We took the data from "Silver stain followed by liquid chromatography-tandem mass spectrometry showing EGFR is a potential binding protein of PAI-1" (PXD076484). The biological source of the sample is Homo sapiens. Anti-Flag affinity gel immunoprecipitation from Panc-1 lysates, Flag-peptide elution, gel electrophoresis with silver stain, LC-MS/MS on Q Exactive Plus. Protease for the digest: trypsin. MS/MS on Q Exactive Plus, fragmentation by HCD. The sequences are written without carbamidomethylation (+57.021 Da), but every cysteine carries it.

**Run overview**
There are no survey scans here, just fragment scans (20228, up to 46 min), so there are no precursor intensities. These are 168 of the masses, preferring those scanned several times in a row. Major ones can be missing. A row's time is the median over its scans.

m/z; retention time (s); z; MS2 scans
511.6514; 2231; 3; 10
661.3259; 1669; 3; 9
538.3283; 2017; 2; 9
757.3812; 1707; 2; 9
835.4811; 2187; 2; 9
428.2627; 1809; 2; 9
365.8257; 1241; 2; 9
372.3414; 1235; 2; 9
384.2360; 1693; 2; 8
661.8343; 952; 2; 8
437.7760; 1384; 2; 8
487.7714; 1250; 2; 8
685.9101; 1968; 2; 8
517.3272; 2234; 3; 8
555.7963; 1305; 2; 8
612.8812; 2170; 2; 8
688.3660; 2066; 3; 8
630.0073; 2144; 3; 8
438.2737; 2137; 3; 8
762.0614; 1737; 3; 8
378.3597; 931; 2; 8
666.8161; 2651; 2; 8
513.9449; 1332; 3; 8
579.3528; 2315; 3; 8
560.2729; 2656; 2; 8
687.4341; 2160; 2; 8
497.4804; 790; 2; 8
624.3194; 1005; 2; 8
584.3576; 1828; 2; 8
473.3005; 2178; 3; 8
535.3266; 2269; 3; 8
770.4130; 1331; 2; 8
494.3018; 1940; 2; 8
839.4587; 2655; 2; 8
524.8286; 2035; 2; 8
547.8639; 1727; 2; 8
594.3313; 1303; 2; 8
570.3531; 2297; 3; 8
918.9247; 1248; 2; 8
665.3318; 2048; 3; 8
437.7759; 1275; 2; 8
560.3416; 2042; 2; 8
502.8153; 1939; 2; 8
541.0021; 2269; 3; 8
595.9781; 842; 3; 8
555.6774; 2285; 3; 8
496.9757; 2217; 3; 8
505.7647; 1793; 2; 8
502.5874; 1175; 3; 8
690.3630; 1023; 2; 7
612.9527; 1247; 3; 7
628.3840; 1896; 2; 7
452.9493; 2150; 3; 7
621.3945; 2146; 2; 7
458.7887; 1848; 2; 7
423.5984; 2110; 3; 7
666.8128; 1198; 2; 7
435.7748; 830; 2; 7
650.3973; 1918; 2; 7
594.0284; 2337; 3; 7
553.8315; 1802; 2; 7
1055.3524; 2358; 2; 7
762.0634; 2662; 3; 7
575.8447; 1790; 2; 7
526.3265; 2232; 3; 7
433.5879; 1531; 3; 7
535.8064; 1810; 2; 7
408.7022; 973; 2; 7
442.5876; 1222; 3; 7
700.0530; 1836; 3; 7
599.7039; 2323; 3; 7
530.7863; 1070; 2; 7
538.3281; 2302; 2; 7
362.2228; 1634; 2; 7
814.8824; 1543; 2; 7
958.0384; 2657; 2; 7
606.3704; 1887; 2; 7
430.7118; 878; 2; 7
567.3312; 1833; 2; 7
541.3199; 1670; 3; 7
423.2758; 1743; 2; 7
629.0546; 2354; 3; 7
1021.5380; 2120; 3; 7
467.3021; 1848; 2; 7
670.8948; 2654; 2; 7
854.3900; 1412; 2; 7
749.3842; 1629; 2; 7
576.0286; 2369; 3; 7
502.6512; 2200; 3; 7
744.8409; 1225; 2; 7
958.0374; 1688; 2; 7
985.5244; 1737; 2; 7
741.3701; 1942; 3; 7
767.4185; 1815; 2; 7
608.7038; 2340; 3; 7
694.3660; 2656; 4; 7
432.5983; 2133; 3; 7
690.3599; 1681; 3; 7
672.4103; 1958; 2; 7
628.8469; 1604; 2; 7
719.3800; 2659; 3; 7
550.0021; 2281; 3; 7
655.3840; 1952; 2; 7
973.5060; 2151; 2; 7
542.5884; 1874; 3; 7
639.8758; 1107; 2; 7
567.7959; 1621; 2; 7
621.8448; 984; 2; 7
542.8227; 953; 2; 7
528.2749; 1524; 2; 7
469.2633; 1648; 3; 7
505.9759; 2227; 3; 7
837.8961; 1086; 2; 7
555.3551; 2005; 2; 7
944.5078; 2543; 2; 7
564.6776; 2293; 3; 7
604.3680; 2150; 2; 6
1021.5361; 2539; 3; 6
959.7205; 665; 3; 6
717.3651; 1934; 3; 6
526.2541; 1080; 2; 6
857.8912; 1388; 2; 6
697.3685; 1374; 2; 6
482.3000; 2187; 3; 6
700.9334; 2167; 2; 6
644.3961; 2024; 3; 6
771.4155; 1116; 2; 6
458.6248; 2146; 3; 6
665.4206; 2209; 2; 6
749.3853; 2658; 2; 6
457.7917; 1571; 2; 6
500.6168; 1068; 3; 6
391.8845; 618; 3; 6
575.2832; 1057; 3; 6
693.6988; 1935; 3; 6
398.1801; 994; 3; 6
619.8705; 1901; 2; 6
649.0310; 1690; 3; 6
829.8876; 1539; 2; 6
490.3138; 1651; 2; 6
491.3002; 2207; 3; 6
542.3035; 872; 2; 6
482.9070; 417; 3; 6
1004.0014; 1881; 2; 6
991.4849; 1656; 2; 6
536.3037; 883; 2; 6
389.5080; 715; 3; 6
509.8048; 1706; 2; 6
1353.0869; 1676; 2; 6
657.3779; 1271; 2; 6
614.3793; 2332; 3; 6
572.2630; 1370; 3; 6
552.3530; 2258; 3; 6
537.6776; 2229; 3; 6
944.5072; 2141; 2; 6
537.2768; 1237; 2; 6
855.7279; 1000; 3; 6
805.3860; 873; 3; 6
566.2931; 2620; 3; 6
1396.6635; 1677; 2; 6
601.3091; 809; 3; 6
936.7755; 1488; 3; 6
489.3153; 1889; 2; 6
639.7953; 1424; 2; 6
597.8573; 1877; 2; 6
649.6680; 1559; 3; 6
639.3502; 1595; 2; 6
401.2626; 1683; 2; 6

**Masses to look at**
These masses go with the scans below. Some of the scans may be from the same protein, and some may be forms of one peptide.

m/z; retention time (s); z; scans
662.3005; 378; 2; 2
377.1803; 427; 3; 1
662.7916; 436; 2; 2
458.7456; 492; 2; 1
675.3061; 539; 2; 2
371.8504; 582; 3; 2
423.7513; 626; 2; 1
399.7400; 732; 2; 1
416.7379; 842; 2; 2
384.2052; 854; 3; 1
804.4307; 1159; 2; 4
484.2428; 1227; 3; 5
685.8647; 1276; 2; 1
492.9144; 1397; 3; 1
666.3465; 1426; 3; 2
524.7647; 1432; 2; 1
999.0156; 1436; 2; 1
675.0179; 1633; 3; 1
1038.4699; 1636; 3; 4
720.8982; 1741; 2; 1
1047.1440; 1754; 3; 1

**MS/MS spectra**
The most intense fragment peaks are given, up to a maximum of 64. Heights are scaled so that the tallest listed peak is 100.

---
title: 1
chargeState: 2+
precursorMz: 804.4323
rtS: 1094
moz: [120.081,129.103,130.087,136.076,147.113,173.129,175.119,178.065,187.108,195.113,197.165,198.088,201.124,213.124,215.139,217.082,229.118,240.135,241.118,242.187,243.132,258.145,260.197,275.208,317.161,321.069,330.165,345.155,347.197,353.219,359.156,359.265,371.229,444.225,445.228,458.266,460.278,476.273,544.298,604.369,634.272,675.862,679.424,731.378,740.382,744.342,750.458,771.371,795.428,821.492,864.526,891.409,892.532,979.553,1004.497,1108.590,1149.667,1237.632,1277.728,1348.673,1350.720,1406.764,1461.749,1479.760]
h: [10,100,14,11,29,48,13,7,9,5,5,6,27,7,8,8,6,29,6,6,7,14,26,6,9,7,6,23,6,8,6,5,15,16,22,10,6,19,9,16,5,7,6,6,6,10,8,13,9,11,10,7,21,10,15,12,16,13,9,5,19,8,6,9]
Fragment assignments: 120.081 -> F immonium, 129.103 -> y1-H2O+, 130.087 -> y1-NH3+, 147.113 -> y1+, 215.139 -> int EL-CO, 217.082 -> int SE, 240.135 -> b2-H2O+, 241.118 -> b2-NH3+, 242.187 -> y2-H2O+, 243.132 -> int EL, 258.145 -> b2+, 260.197 -> y2+, 330.165 -> int SEL, 353.219 -> b3-H2O+, 371.229 -> b3+, 458.266 -> y4-H2O+, 476.273 -> y4+, 604.369 -> y5+, 675.862 -> y11++, 731.378 -> b12++, 740.382 -> y12++, 744.342 -> b6+, 795.428 -> precursor-H2O++, 864.526 -> y7+, 891.409 -> b7+, 979.553 -> y8+, 1004.497 -> b8+, 1108.590 -> y9+, 1237.632 -> y10+, 1348.673 -> b11+, 1350.720 -> y11+, 1461.749 -> b12+, 1479.760 -> y12+
Putative peptide: KELEEDFIKSELK - near certain

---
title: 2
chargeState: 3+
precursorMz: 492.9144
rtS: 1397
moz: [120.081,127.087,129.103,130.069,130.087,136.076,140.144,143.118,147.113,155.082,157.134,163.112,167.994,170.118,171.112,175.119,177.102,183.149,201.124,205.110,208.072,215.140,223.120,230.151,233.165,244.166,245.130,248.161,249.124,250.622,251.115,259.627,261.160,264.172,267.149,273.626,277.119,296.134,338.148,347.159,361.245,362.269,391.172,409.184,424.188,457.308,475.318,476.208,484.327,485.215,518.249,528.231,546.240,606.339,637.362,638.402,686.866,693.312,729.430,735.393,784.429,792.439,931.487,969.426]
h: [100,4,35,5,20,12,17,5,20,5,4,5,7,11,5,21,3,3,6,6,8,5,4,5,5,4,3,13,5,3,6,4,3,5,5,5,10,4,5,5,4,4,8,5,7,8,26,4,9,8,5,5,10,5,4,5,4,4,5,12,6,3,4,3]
Fragment assignments: 120.081 -> F immonium, 129.103 -> y1-H2O+, 130.087 -> y1-NH3+, 147.113 -> y1+, 215.140 -> int LT, 223.120 -> a2+, 230.151 -> y2-H2O+, 233.165 -> int FL-CO, 248.161 -> y2+, 249.124 -> int FE-CO, 251.115 -> b2+, 261.160 -> int FL, 273.626 -> b5++, 277.119 -> int FE, 296.134 -> int HSA, 338.148 -> b3+, 347.159 -> b6++, 361.245 -> y3+, 391.172 -> b4-H2O+, 409.184 -> b4+, 424.188 -> int FFE, 476.208 -> b8-H2O++, 485.215 -> b8++, 518.249 -> a5+, 528.231 -> b5-H2O+, 546.240 -> b5+, 637.362 -> y5+, 693.312 -> b6+, 784.429 -> y6+, 931.487 -> y7+, 969.426 -> b8+
Putative peptide: (+26.02)-SHSAHFFEFLTK - very likely

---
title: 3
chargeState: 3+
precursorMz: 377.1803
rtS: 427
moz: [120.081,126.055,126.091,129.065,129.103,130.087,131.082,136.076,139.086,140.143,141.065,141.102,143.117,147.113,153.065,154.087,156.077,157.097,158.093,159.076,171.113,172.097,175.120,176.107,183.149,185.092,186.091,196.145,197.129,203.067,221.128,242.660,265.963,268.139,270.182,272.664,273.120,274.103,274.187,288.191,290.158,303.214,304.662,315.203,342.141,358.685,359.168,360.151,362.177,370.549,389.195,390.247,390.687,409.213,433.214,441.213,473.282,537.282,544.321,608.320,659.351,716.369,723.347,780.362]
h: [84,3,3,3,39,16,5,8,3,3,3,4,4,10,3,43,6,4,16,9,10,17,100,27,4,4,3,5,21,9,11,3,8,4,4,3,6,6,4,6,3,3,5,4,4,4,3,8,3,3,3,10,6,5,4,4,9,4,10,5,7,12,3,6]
Fragment assignments: 120.081 -> F immonium, 158.093 -> y1-NH3+, 175.120 -> y1+, 221.128 -> a2+, 272.664 -> y5-CH4SO++, 274.103 -> int TGD, 303.214 -> y2+, 304.662 -> y5++, 358.685 -> y7-CH4SO++, 362.177 -> y6++, 390.247 -> y3+, 390.687 -> y7++, 409.213 -> y8-CH4SO++, 441.213 -> y8++, 473.282 -> y4-CH4SO+, 537.282 -> y4+, 544.321 -> y5-CH4SO+, 608.320 -> y5+, 659.351 -> y6-CH4SO+, 716.369 -> y7-CH4SO+, 723.347 -> y6+, 780.362 -> y7+
Putative peptide: FTTGDAM(+15.99)SKR - very likely

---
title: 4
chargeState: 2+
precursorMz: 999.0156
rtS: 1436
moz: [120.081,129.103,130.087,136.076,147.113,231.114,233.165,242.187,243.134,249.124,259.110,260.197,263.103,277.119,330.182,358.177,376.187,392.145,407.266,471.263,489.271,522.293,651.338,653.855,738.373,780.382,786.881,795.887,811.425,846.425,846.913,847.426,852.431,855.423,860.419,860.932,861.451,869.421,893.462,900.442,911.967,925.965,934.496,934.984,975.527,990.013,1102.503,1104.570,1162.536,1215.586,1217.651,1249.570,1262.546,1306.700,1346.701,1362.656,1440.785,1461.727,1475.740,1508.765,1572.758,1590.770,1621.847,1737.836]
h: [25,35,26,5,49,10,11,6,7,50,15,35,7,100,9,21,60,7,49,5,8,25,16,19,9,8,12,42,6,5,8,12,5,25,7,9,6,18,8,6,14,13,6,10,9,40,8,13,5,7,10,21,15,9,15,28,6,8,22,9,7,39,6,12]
Fragment assignments: 120.081 -> F immonium, 129.103 -> y1-H2O+, 130.087 -> y1-NH3+, 147.113 -> y1+, 242.187 -> y2-H2O+, 243.134 -> int EL, 249.124 -> a2+, 259.110 -> b2-H2O+, 260.197 -> y2+, 263.103 -> int DF, 277.119 -> b2+, 358.177 -> b3-H2O+, 376.187 -> b3+, 392.145 -> int EDF, 407.266 -> y3+, 471.263 -> b4-H2O+, 489.271 -> b4+, 522.293 -> y4+, 651.338 -> y5+, 653.855 -> y10++, 738.373 -> b12++, 780.382 -> y6+, 786.881 -> b13-H2O++, 795.887 -> b13++, 811.425 -> y13++, 847.426 -> b7+, 860.419 -> b14-H2O++, 869.421 -> b14++, 893.462 -> y7+, 925.965 -> b15++, 934.496 -> y15++, 975.527 -> b8+, 990.013 -> precursor-H2O++, 1104.570 -> b9+, 1217.651 -> b10+, 1306.700 -> y10+, 1346.701 -> b11+, 1475.740 -> b12+, 1508.765 -> y12+, 1572.758 -> b13-H2O+, 1590.770 -> b13+, 1621.847 -> y13+, 1737.836 -> b14+
Putative peptide: EFVISDRKELEEDFIK - near certain

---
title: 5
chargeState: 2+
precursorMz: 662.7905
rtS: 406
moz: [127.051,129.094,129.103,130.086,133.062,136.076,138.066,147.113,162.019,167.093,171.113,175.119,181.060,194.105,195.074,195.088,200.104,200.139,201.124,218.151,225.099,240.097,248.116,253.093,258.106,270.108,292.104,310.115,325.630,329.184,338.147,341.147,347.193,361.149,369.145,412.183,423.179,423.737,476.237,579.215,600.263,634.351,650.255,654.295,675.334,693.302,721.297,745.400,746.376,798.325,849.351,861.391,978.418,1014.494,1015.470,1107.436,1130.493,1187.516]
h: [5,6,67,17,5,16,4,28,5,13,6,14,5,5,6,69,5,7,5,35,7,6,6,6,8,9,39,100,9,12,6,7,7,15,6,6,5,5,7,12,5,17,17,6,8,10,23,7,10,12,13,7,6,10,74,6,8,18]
Fragment assignments: 129.103 -> y1-H2O+, 130.086 -> y1-NH3+, 147.113 -> y1+, 167.093 -> a2+, 195.088 -> b2+, 200.104 -> int AQ, 200.139 -> y2-H2O+, 201.124 -> y2-NH3+, 218.151 -> y2+, 270.108 -> int GDP, 292.104 -> b3-H2O+, 310.115 -> b3+, 325.630 -> b7++, 329.184 -> y3-H2O+, 341.147 -> int PGDA, 347.193 -> y3+, 361.149 -> b8++, 412.183 -> int PGDAA, 476.237 -> y4+, 579.215 -> b6+, 650.255 -> b7+, 675.334 -> y6+, 721.297 -> b8+, 746.376 -> y7+, 849.351 -> b9+, 861.391 -> y8+, 1015.470 -> y10+, 1107.436 -> b11+, 1130.493 -> y11+, 1187.516 -> y12+
Putative peptide: HGDPGDAAQQ(+0.98)EAK - near certain

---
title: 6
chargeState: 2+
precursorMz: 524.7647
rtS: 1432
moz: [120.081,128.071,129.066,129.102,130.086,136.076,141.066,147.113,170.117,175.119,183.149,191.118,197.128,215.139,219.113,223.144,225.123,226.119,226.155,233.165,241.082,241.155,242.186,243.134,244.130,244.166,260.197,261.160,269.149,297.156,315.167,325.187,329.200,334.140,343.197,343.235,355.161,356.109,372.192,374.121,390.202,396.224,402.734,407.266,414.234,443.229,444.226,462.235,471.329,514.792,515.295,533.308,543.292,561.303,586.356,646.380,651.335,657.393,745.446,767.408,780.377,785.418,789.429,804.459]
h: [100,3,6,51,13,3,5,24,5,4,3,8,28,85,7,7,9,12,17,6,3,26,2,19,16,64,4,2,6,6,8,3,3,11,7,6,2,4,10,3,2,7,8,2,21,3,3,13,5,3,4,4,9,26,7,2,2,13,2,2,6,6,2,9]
Compared with scan 4, the neutral mass is about 948.50 Da lighter. The peaks in common include that scan's y1+, y2+, y3+, y5+ and y6+. Shifted by that mass: scan 4's b10+ to 269.149 (b2+ here).
Fragment assignments: 120.081 -> F immonium, 128.071 -> a1+, 129.102 -> y1-H2O+, 130.086 -> y1-NH3+, 147.113 -> y1+, 241.155 -> a2+, 242.186 -> y2-H2O+, 260.197 -> y2+, 269.149 -> b2+, 356.109 -> int EED-H2O, 374.121 -> int EED, 407.266 -> y3+, 651.335 -> y5+, 780.377 -> y6+
Putative peptide: (+26.02)-ELEEDFIK - likely

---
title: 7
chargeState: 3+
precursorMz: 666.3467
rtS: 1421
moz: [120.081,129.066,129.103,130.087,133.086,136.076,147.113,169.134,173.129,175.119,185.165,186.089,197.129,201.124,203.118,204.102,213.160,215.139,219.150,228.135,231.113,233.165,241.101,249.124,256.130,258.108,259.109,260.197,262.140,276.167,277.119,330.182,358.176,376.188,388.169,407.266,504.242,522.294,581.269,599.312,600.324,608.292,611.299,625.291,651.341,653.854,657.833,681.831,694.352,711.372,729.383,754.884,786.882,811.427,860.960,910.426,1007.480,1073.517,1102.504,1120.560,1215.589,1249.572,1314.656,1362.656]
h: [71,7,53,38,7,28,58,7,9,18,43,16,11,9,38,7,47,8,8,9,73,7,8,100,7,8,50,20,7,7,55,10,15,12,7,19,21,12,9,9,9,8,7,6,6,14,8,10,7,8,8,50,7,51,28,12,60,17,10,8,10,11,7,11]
The same neutral mass as scan 4, in a different charge state and at about the same time. Shared peaks include scan 4's b3+, y1+, y2+, y3+, y4+, y5+, y10++ and y13++.
Fragment assignments: 120.081 -> F immonium, 129.103 -> y1-H2O+, 130.087 -> y1-NH3+, 147.113 -> y1+, 173.129 -> int IS-CO, 185.165 -> int VI-CO, 201.124 -> int IS, 213.160 -> int VI, 249.124 -> a2+, 259.109 -> b2-H2O+, 260.197 -> y2+, 277.119 -> b2+, 358.176 -> b3-H2O+, 376.188 -> b3+, 407.266 -> y3+, 522.294 -> y4+, 600.324 -> b10-H2O++, 651.341 -> y5+, 653.854 -> y10++, 711.372 -> y11++, 754.884 -> y12++, 786.882 -> b13-H2O++, 811.427 -> y13++, 860.960 -> y14++
Putative peptide: EFVISDRKELEEDFIK - near certain

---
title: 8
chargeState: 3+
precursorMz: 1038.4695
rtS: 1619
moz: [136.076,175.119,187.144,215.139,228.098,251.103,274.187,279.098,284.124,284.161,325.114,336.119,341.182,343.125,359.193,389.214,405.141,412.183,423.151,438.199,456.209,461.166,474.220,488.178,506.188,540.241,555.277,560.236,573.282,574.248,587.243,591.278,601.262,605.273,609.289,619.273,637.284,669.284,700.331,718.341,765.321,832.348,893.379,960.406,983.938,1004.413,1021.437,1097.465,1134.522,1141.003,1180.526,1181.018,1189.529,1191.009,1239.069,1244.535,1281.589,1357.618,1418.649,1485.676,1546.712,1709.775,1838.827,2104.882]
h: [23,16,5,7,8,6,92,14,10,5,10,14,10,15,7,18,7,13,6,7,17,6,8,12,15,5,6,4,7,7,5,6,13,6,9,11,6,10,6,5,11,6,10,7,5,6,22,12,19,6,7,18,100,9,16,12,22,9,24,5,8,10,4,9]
Fragment assignments: 136.076 -> Y immonium, 175.119 -> y1+, 187.144 -> int TI-CO, 215.139 -> int TI, 251.103 -> a2+, 274.187 -> y2+, 279.098 -> b2+, 284.124 -> int PGE, 336.119 -> b3+, 359.193 -> int GSTI, 389.214 -> y3+, 405.141 -> b4-H2O+, 412.183 -> int PGEQ, 423.151 -> b4+, 506.188 -> b5-H2O+, 540.241 -> int PGEQGA, 609.289 -> a6+, 619.273 -> b6-H2O+, 637.284 -> b6+, 718.341 -> b7-H2O+, 765.321 -> y6+, 893.379 -> y7+, 983.938 -> y16++, 1004.413 -> y8-NH3+, 1021.437 -> y8+, 1134.522 -> y9+, 1141.003 -> y19++, 1180.526 -> y20-H2O++, 1181.018 -> y20-NH3++, 1189.529 -> y20++, 1239.069 -> y21++, 1281.589 -> y10+, 1418.649 -> y11+, 1546.712 -> y12+, 1709.775 -> y13+, 1838.827 -> y14+
Putative peptide: YDGSTIVPGEQGAEYQHFIQQCTDDVR - near certain

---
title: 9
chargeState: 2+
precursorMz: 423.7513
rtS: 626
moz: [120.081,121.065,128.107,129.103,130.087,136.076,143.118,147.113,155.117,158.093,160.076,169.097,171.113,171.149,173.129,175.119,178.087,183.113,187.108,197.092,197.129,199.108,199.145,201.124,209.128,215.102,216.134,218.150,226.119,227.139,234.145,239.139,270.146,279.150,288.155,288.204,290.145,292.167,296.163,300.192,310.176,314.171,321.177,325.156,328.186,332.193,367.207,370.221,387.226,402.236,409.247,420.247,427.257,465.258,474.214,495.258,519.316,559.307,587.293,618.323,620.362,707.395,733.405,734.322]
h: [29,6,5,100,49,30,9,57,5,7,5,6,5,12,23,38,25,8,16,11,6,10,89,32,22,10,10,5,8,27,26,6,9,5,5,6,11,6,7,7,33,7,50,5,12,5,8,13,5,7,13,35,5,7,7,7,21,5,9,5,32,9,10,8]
Fragment assignments: 129.103 -> y1-H2O+, 130.087 -> y1-NH3+, 147.113 -> y1+, 169.097 -> int VS-H2O, 173.129 -> int TV-CO, 183.113 -> int TV-H2O, 187.108 -> int VS, 199.145 -> a2+, 201.124 -> int TV, 209.128 -> b2-H2O+, 216.134 -> y2-H2O+, 227.139 -> b2+, 234.145 -> y2+, 270.146 -> int STV-H2O, 288.155 -> int STV, 300.192 -> a3+, 310.176 -> b3-H2O+, 321.177 -> y3+, 328.186 -> b3+, 387.226 -> int STVV, 402.236 -> y4-H2O+, 409.247 -> b4-H2O+, 420.247 -> y4+, 427.257 -> b4+, 519.316 -> y5+, 620.362 -> y6+, 707.395 -> y7+
Putative peptide: (+26.02)-ISTVVSSK - very likely

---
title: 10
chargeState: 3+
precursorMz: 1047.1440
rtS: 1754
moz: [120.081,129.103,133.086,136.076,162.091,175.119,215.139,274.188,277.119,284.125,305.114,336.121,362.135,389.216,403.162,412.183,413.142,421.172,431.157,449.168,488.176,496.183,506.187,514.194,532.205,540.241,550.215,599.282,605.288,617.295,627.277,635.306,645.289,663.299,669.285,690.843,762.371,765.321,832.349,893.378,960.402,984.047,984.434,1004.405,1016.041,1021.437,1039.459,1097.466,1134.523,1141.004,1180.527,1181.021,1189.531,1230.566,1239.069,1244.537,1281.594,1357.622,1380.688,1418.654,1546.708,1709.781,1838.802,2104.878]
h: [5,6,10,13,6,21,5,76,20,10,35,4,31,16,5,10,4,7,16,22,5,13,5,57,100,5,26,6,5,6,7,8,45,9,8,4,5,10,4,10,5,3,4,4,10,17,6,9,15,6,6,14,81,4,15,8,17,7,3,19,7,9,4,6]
Relative to scan 8, the neutral mass is about 26.02 Da heavier. Shared peaks include that scan's y10+, y11+, y12+, y13+, y14+, y19++, y20++ and y21++. Moved by the same mass: scan 8's b2+ to 305.114, b3+ to 362.135, b4+ to 449.168, b6+ to 663.299.
Fragment assignments: 120.081 -> F immonium, 136.076 -> Y immonium, 162.091 -> a1+, 175.119 -> y1+, 215.139 -> int TI, 274.188 -> y2+, 277.119 -> a2+, 284.125 -> int PGE, 305.114 -> b2+, 362.135 -> b3+, 389.216 -> y3+, 412.183 -> int PGEQ, 421.172 -> a4+, 431.157 -> b4-H2O+, 449.168 -> b4+, 532.205 -> b5-H2O+, 540.241 -> int PGEQGA, 550.215 -> b5+, 605.288 -> y5+, 635.306 -> a6+, 645.289 -> b6-H2O+, 663.299 -> b6+, 762.371 -> b7+, 765.321 -> y6+, 893.378 -> y7+, 1004.405 -> y8-NH3+, 1021.437 -> y8+, 1039.459 -> y17-NH3++, 1134.523 -> y9+, 1141.004 -> y19++, 1180.527 -> y20-H2O++, 1181.021 -> y20-NH3++, 1189.531 -> y20++, 1230.566 -> b12+, 1239.069 -> y21++, 1281.594 -> y10+, 1418.654 -> y11+, 1546.708 -> y12+, 1709.781 -> y13+, 1838.802 -> y14+
Putative peptide: (+26.02)-YDGSTIVPGEQGAEYQHFIQQCTDDVR - very likely

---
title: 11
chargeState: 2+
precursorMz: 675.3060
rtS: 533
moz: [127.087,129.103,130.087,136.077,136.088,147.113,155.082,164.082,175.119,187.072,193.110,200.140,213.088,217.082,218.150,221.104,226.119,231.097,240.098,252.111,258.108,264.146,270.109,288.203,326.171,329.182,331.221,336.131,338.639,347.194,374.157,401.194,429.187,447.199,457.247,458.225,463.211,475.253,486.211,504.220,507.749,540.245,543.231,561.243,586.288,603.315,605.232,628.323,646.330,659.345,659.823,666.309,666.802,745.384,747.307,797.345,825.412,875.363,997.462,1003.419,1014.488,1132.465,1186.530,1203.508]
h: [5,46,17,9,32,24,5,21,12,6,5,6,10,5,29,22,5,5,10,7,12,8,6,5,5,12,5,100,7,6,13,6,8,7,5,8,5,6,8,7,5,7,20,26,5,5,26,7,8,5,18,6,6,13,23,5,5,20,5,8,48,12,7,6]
Compared with scan 5, this peptide measures about 25.03 Da heavier. The peaks in common include that scan's y1+, y2+ and y3+. Shifted by that mass: that scan's b11+ to 1132.465.
Fragment assignments: 127.087 -> int PG-CO, 129.103 -> y1-H2O+, 130.087 -> y1-NH3+, 136.088 -> a1+, 147.113 -> y1+, 155.082 -> int PG, 164.082 -> b1+, 187.072 -> int DA, 193.110 -> a2+, 200.140 -> y2-H2O+, 213.088 -> int DP, 218.150 -> y2+, 221.104 -> b2+, 240.098 -> int QE-H2O, 258.108 -> int QE, 270.109 -> int GDP, 329.182 -> y3-H2O+, 336.131 -> b3+, 338.639 -> b7++, 347.194 -> y3+, 374.157 -> b8++, 458.225 -> y4-NH3+, 475.253 -> y4+, 507.749 -> y10++, 540.245 -> int PGDAAQ, 586.288 -> y5-NH3+, 603.315 -> y5+, 605.232 -> b6+, 666.309 -> precursor-H2O++, 666.802 -> precursor-NH3++, 745.384 -> y7+, 747.307 -> b8+, 875.363 -> b9+, 997.462 -> y10-NH3+, 1003.419 -> b10+, 1014.488 -> y10+, 1132.465 -> b11+, 1186.530 -> y12+, 1203.508 -> b12+
Putative peptide: (+26.02)-HGDPGDAAQQEAK - very likely

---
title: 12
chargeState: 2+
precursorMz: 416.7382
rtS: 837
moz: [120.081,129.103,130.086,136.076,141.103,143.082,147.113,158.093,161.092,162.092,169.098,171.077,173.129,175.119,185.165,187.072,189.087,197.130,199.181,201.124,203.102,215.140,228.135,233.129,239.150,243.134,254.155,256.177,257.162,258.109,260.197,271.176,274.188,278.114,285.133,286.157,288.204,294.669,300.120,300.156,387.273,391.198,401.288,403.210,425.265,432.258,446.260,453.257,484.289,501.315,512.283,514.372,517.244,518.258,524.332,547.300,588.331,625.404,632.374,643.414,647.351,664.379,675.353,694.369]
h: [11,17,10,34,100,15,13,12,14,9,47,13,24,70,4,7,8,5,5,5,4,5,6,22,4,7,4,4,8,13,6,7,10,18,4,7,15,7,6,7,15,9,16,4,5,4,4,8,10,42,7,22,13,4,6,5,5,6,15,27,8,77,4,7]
Fragment assignments: 136.076 -> Y immonium, 141.103 -> a2+, 158.093 -> y1-NH3+, 169.098 -> b2+, 175.119 -> y1+, 228.135 -> int NL, 256.177 -> y2-H2O+, 257.162 -> y2-NH3+, 274.188 -> y2+, 278.114 -> int YN, 387.273 -> y3+, 391.198 -> int YNL, 484.289 -> y4-NH3+, 501.315 -> y4+, 647.351 -> y5-NH3+, 664.379 -> y5+
Putative peptide: (+26.02)-AAYNLVR - very likely

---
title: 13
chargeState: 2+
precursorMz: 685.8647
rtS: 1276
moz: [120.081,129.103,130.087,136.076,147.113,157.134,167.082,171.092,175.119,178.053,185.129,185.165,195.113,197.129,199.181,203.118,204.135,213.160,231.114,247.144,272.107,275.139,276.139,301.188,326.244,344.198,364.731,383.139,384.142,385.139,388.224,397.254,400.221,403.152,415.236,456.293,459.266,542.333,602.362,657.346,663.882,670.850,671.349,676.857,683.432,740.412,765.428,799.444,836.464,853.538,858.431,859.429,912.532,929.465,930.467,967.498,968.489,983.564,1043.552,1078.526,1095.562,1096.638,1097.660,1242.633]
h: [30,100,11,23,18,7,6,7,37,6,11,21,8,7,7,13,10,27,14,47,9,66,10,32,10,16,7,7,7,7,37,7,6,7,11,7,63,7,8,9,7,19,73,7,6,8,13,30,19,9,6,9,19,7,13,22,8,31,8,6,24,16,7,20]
Fragment assignments: 120.081 -> F immonium, 136.076 -> Y immonium, 175.119 -> y1+, 602.362 -> y5+, 676.857 -> precursor-H2O++, 765.428 -> y6+, 836.464 -> y7+, 967.498 -> y8+, 1095.562 -> y9+, 1242.633 -> y10+
Putative peptide: KFQMAYSNLLR - near certain

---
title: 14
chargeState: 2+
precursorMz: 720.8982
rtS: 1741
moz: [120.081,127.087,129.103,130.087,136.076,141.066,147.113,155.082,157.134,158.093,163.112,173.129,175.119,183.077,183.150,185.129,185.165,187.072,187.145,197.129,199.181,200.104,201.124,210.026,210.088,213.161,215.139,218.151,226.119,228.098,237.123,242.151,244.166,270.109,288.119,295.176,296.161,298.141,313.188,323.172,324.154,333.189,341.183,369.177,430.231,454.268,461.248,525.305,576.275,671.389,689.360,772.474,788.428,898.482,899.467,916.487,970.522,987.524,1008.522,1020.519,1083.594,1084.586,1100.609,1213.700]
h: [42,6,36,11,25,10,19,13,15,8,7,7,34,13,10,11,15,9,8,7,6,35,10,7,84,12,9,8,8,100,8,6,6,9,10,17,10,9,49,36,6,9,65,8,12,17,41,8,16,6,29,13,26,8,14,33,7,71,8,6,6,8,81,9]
Fragment assignments: 141.066 -> b1+, 157.134 -> int LA-CO, 158.093 -> y1-NH3+, 173.129 -> int SI-CO, 175.119 -> y1+, 185.129 -> int LA, 185.165 -> int VL-CO, 200.104 -> a2+, 201.124 -> int SI, 210.088 -> b2-H2O+, 213.161 -> int VL, 228.098 -> b2+, 313.188 -> a3+, 323.172 -> b3-H2O+, 324.154 -> b3-NH3+, 333.189 -> y3+, 341.183 -> b3+, 454.268 -> b4+, 461.248 -> y4+, 525.305 -> b5+, 576.275 -> y5+, 689.360 -> y6+, 788.428 -> y7+, 898.482 -> y8-H2O+, 899.467 -> y8-NH3+, 916.487 -> y8+, 987.524 -> y9+, 1100.609 -> y10+, 1213.700 -> y11+
Putative peptide: (+26.02)-NSILAQVLDQSAR - very likely

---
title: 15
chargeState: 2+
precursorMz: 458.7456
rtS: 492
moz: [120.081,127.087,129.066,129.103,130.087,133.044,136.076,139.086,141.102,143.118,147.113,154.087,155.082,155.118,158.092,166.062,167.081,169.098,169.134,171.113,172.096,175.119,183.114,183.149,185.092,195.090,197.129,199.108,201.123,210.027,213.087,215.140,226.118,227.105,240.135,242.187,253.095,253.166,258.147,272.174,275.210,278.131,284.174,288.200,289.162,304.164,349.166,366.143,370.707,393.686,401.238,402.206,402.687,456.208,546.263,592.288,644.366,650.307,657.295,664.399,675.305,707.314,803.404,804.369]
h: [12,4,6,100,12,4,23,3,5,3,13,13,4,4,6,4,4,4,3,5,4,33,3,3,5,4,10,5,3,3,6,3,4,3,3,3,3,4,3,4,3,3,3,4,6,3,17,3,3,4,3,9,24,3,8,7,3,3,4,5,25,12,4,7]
Fragment assignments: 158.092 -> y1-NH3+, 175.119 -> y1+, 242.187 -> b2+, 289.162 -> y2+, 393.686 -> y6-NH3++, 402.206 -> y6++, 546.263 -> y4+, 657.295 -> y5-H2O+, 675.305 -> y5+, 803.404 -> y6+
Putative peptide: LKEQENR - near certain

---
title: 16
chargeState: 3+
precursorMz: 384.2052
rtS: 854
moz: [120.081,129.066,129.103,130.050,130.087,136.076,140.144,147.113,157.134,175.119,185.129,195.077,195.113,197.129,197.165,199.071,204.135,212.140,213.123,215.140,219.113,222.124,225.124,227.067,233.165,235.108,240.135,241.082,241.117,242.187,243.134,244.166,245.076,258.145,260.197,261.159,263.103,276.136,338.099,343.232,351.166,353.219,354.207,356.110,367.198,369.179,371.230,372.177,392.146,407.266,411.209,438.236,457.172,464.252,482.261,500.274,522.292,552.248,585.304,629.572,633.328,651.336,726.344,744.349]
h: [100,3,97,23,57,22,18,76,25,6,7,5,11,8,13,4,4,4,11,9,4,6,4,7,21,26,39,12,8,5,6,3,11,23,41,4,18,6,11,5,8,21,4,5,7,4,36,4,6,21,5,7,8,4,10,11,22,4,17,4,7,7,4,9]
Relative to scan 1, the neutral mass is about 457.26 Da lighter. Shared peaks include scan 1's b2+, b3+, b6+, y1+ and y2+. Moved by the same mass: that scan's y7+ to 407.266 (y3+ here), y8+ to 522.292 (y4+ here), y9+ to 651.336 (y5+ here).
Fragment assignments: 120.081 -> F immonium, 129.103 -> y1-H2O+, 130.087 -> y1-NH3+, 147.113 -> y1+, 204.135 -> y3++, 215.140 -> int EL-CO, 225.124 -> int EL-H2O, 227.067 -> int ED-H2O, 233.165 -> int FI-CO, 235.108 -> int DF-CO, 240.135 -> b2-H2O+, 241.117 -> b2-NH3+, 242.187 -> y2-H2O+, 243.134 -> int EL, 245.076 -> int ED, 258.145 -> b2+, 260.197 -> y2+, 261.159 -> int FI, 263.103 -> int DF, 343.232 -> a3+, 353.219 -> b3-H2O+, 354.207 -> b3-NH3+, 371.230 -> b3+, 372.177 -> int ELE, 392.146 -> int EDF, 407.266 -> y3+, 482.261 -> b4-H2O+, 500.274 -> b4+, 522.292 -> y4+, 633.328 -> y5-H2O+, 651.336 -> y5+, 744.349 -> b6+
Putative peptide: KELEEDFIK - near certain

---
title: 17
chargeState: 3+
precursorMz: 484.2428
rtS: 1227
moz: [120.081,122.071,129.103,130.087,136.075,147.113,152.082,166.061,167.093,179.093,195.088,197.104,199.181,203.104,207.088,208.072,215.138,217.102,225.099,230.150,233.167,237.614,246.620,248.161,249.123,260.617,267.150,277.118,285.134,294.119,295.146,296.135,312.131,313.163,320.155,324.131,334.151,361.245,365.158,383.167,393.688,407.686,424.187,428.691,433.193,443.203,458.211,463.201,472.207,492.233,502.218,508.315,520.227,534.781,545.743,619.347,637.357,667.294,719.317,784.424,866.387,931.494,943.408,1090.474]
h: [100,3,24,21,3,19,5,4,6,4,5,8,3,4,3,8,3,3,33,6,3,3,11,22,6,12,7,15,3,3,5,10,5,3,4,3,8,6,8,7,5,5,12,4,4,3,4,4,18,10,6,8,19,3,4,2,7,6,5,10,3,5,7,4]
Relative to scan 2, this peptide measures about 26.01 Da lighter. The peaks in common include scan 2's y1+, y2+, y3+, y5+, y6+ and y7+. Shifted by that mass, divided by the ion's charge: scan 2's b2+ to 225.099, b3+ to 312.131, b4+ to 383.167, b5+ to 520.227, b5++ to 260.617.
Fragment assignments: 120.081 -> F immonium, 129.103 -> y1-H2O+, 130.087 -> y1-NH3+, 147.113 -> y1+, 197.104 -> a2+, 207.088 -> b2-H2O+, 215.138 -> int LT, 225.099 -> b2+, 230.150 -> y2-H2O+, 248.161 -> y2+, 249.123 -> int FE-CO, 260.617 -> b5++, 267.150 -> int FF-CO, 277.118 -> int FE, 285.134 -> int HF, 294.119 -> b3-H2O+, 295.146 -> int FF, 296.135 -> int HSA, 312.131 -> b3+, 334.151 -> b6++, 361.245 -> y3+, 365.158 -> b4-H2O+, 383.167 -> b4+, 407.686 -> b7++, 424.187 -> int FFE, 433.193 -> int HSAH, 443.203 -> int SAHF, 463.201 -> b8-H2O++, 472.207 -> b8++, 492.233 -> a5+, 502.218 -> b5-H2O+, 508.315 -> y4+, 520.227 -> b5+, 534.781 -> y8++, 545.743 -> b9++, 619.347 -> y5-H2O+, 637.357 -> y5+, 667.294 -> b6+, 784.424 -> y6+, 931.494 -> y7+, 943.408 -> b8+, 1090.474 -> b9+
Putative peptide: SHSAHFFEFLTK - near certain

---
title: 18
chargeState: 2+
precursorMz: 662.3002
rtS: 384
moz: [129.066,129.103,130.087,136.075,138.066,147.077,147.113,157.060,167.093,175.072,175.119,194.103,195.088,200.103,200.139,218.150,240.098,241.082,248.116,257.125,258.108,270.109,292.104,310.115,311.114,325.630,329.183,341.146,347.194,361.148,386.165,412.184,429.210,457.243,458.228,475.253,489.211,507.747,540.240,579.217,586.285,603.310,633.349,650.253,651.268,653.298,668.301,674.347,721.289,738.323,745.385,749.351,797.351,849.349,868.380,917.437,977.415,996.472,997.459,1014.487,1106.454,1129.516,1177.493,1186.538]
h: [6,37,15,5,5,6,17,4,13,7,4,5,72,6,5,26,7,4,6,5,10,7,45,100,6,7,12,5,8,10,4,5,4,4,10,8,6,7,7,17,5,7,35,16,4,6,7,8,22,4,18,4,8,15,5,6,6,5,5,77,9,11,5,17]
Relative to scan 5, the neutral mass is about 0.98 Da lighter. The peaks in common include that scan's b7+, b7++, b8+, b8++, b9+, y1+, y2+ and y3+. Moved by the same mass: that scan's b11+ to 1106.454, y4+ to 475.253, y6+ to 674.347, y7+ to 745.385, y10+ to 1014.487.
Fragment assignments: 129.103 -> y1-H2O+, 130.087 -> y1-NH3+, 147.113 -> y1+, 167.093 -> a2+, 195.088 -> b2+, 200.103 -> int AQ, 200.139 -> y2-H2O+, 218.150 -> y2+, 240.098 -> int QE-H2O, 257.125 -> int QQ, 258.108 -> int QE, 270.109 -> int GDP, 292.104 -> b3-H2O+, 310.115 -> b3+, 325.630 -> b7++, 329.183 -> y3-H2O+, 341.146 -> int PGDA, 347.194 -> y3+, 361.148 -> b8++, 386.165 -> int QQE, 412.184 -> int PGDAA, 457.243 -> y4-H2O+, 458.228 -> y4-NH3+, 475.253 -> y4+, 489.211 -> b10++, 507.747 -> y10++, 540.240 -> int PGDAAQ, 579.217 -> b6+, 586.285 -> y5-NH3+, 603.310 -> y5+, 650.253 -> b7+, 653.298 -> precursor-H2O++, 674.347 -> y6+, 721.289 -> b8+, 745.385 -> y7+, 849.349 -> b9+, 917.437 -> y9+, 977.415 -> b10+, 996.472 -> y10-H2O+, 997.459 -> y10-NH3+, 1014.487 -> y10+, 1106.454 -> b11+, 1129.516 -> y11+, 1177.493 -> b12+, 1186.538 -> y12+
Putative peptide: HGDPGDAAQQEAK - near certain

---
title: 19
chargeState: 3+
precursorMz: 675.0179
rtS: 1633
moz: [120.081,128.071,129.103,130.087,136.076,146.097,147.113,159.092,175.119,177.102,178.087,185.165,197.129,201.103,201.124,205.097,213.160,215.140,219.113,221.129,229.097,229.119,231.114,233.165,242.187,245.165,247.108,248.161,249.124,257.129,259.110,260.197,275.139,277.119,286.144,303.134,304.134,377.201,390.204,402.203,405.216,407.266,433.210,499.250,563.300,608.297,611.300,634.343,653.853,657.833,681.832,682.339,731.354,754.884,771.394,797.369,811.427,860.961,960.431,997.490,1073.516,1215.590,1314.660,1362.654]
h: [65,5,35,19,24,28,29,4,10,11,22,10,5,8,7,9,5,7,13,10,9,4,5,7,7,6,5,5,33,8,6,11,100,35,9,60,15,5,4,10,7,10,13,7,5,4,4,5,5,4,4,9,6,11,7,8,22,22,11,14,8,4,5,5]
Fragment assignments: 120.081 -> F immonium, 128.071 -> a1+, 129.103 -> y1-H2O+, 130.087 -> y1-NH3+, 147.113 -> y1+, 185.165 -> int VI-CO, 201.124 -> int IS, 213.160 -> int VI, 242.187 -> y2-H2O+, 260.197 -> y2+, 275.139 -> a2+, 303.134 -> b2+, 402.203 -> b3+, 407.266 -> y3+, 653.853 -> y10++, 754.884 -> y12++, 811.427 -> y13++, 860.961 -> y14++
Putative peptide: (+26.02)-EFVISDRKELEEDFIK - toss-up

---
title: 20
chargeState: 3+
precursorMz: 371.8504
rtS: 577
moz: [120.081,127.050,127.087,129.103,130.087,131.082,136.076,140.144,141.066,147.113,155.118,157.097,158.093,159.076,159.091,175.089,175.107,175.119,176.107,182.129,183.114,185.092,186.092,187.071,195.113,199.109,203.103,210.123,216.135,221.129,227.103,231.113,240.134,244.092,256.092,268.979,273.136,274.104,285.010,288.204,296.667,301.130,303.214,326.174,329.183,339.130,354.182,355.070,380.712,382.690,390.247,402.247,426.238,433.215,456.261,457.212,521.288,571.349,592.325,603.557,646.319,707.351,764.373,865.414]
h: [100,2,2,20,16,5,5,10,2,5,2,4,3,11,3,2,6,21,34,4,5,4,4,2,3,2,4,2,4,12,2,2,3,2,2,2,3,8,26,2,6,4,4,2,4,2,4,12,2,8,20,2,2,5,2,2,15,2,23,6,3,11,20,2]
Compared with scan 3, the neutral mass is about 15.99 Da lighter. Shared peaks include that scan's y1+, y2+ and y3+. Shifted by that mass, divided by the ion's charge: scan 3's y4+ to 521.288, y5+ to 592.325, y5++ to 296.667, y6+ to 707.351, y6++ to 354.182.
Fragment assignments: 120.081 -> F immonium, 131.082 -> int TG-CO, 141.066 -> int TG-H2O, 158.093 -> y1-NH3+, 159.076 -> int TG, 175.107 -> int TT-CO, 175.119 -> y1+, 185.092 -> int TT-H2O, 187.071 -> int DA, 203.103 -> int TT, 216.135 -> int SK, 221.129 -> a2+, 231.113 -> b2-H2O+, 244.092 -> int GDA, 256.092 -> int TGD-H2O, 274.104 -> int TGD, 296.667 -> y5++, 303.214 -> y2+, 354.182 -> y6++, 382.690 -> y7++, 390.247 -> y3+, 433.215 -> y8++, 521.288 -> y4+, 592.325 -> y5+, 707.351 -> y6+, 764.373 -> y7+, 865.414 -> y8+
Putative peptide: FTTGDAMSKR - near certain

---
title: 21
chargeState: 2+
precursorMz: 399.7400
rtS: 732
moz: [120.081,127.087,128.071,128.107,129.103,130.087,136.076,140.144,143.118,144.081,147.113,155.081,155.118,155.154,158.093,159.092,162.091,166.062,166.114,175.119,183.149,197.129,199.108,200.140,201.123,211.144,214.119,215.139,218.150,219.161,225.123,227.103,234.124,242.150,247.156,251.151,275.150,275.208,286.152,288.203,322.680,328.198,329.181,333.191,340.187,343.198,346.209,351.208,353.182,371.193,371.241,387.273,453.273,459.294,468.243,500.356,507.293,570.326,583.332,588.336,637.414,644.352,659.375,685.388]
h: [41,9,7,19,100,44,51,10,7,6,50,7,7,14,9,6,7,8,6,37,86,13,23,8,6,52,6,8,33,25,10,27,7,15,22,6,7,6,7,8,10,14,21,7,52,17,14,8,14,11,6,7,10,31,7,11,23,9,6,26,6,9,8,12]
Fragment assignments: 129.103 -> y1-H2O+, 130.087 -> y1-NH3+, 147.113 -> y1+, 183.149 -> a2+, 200.140 -> y2-H2O+, 201.123 -> y2-NH3+, 211.144 -> b2+, 218.150 -> y2+, 328.198 -> y3-H2O+, 329.181 -> y3-NH3+, 340.187 -> b3+, 346.209 -> y3+, 353.182 -> int ELQ-H2O, 371.193 -> int ELQ, 453.273 -> b4+, 459.294 -> y4+, 570.326 -> y5-H2O+, 588.336 -> y5+, 659.375 -> y6+
Putative peptide: (+26.02)-LAELQAK - very likely

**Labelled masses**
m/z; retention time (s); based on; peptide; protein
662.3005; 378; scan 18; HGDPGDAAQQEAK; PDCD5
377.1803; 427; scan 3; FTTGDAM(+15.99)SKR; COTL1
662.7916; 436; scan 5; HGDPGDAAQQ(+0.98)EAK; PDCD5
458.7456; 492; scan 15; LKEQENR; PARK7
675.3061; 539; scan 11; (+26.02)-HGDPGDAAQQEAK; PDCD5
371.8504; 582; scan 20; FTTGDAMSKR; COTL1
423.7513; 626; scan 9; (+26.02)-ISTVVSSK; SRP14
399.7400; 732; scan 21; (+26.02)-LAELQAK; PDCD5 (or a close relative)
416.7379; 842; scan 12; (+26.02)-AAYNLVR; COTL1
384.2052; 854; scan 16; KELEEDFIK; COTL1
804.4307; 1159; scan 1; KELEEDFIKSELK; COTL1
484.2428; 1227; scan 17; SHSAHFFEFLTK; DDT (or a close relative)
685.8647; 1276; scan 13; KFQMAYSNLLR; SRP14
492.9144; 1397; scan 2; (+26.02)-SHSAHFFEFLTK; DDT (or a close relative)
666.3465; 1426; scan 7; EFVISDRKELEEDFIK; COTL1
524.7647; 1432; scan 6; (+26.02)-ELEEDFIK (uncertain); COTL1, if the peptide is right
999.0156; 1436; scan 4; EFVISDRKELEEDFIK; COTL1
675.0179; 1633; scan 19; (+26.02)-EFVISDRKELEEDFIK (only a guess); COTL1, if the peptide is right
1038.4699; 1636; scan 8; YDGSTIVPGEQGAEYQHFIQQCTDDVR; COTL1
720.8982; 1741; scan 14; (+26.02)-NSILAQVLDQSAR; PDCD5
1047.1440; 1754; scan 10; (+26.02)-YDGSTIVPGEQGAEYQHFIQQCTDDVR; COTL1

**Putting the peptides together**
- Scans 1, 3, 4, 7, 8, 10, 12, 16 and 20: 6 peptides of Coactosin-like protein (COTL1, Q14019). These scans cover residues 12-18, 31-57, 64-73 and 111-130 of its 142 residues. Scans 6 and 19 may belong here too.
- Scans 5, 11, 14, 18 and 21: 3 peptides of Programmed cell death protein 5 (PDCD5, O14737). These scans cover residues 14-33 and 41-53 of its 125 residues. 1 of the peptides could also come from a close relative.
- Scans 9 and 13: 2 peptides of Signal recognition particle 14 kDa protein (SRP14, P37108). These scans cover residues 67-74 and 78-88 of its 136 residues.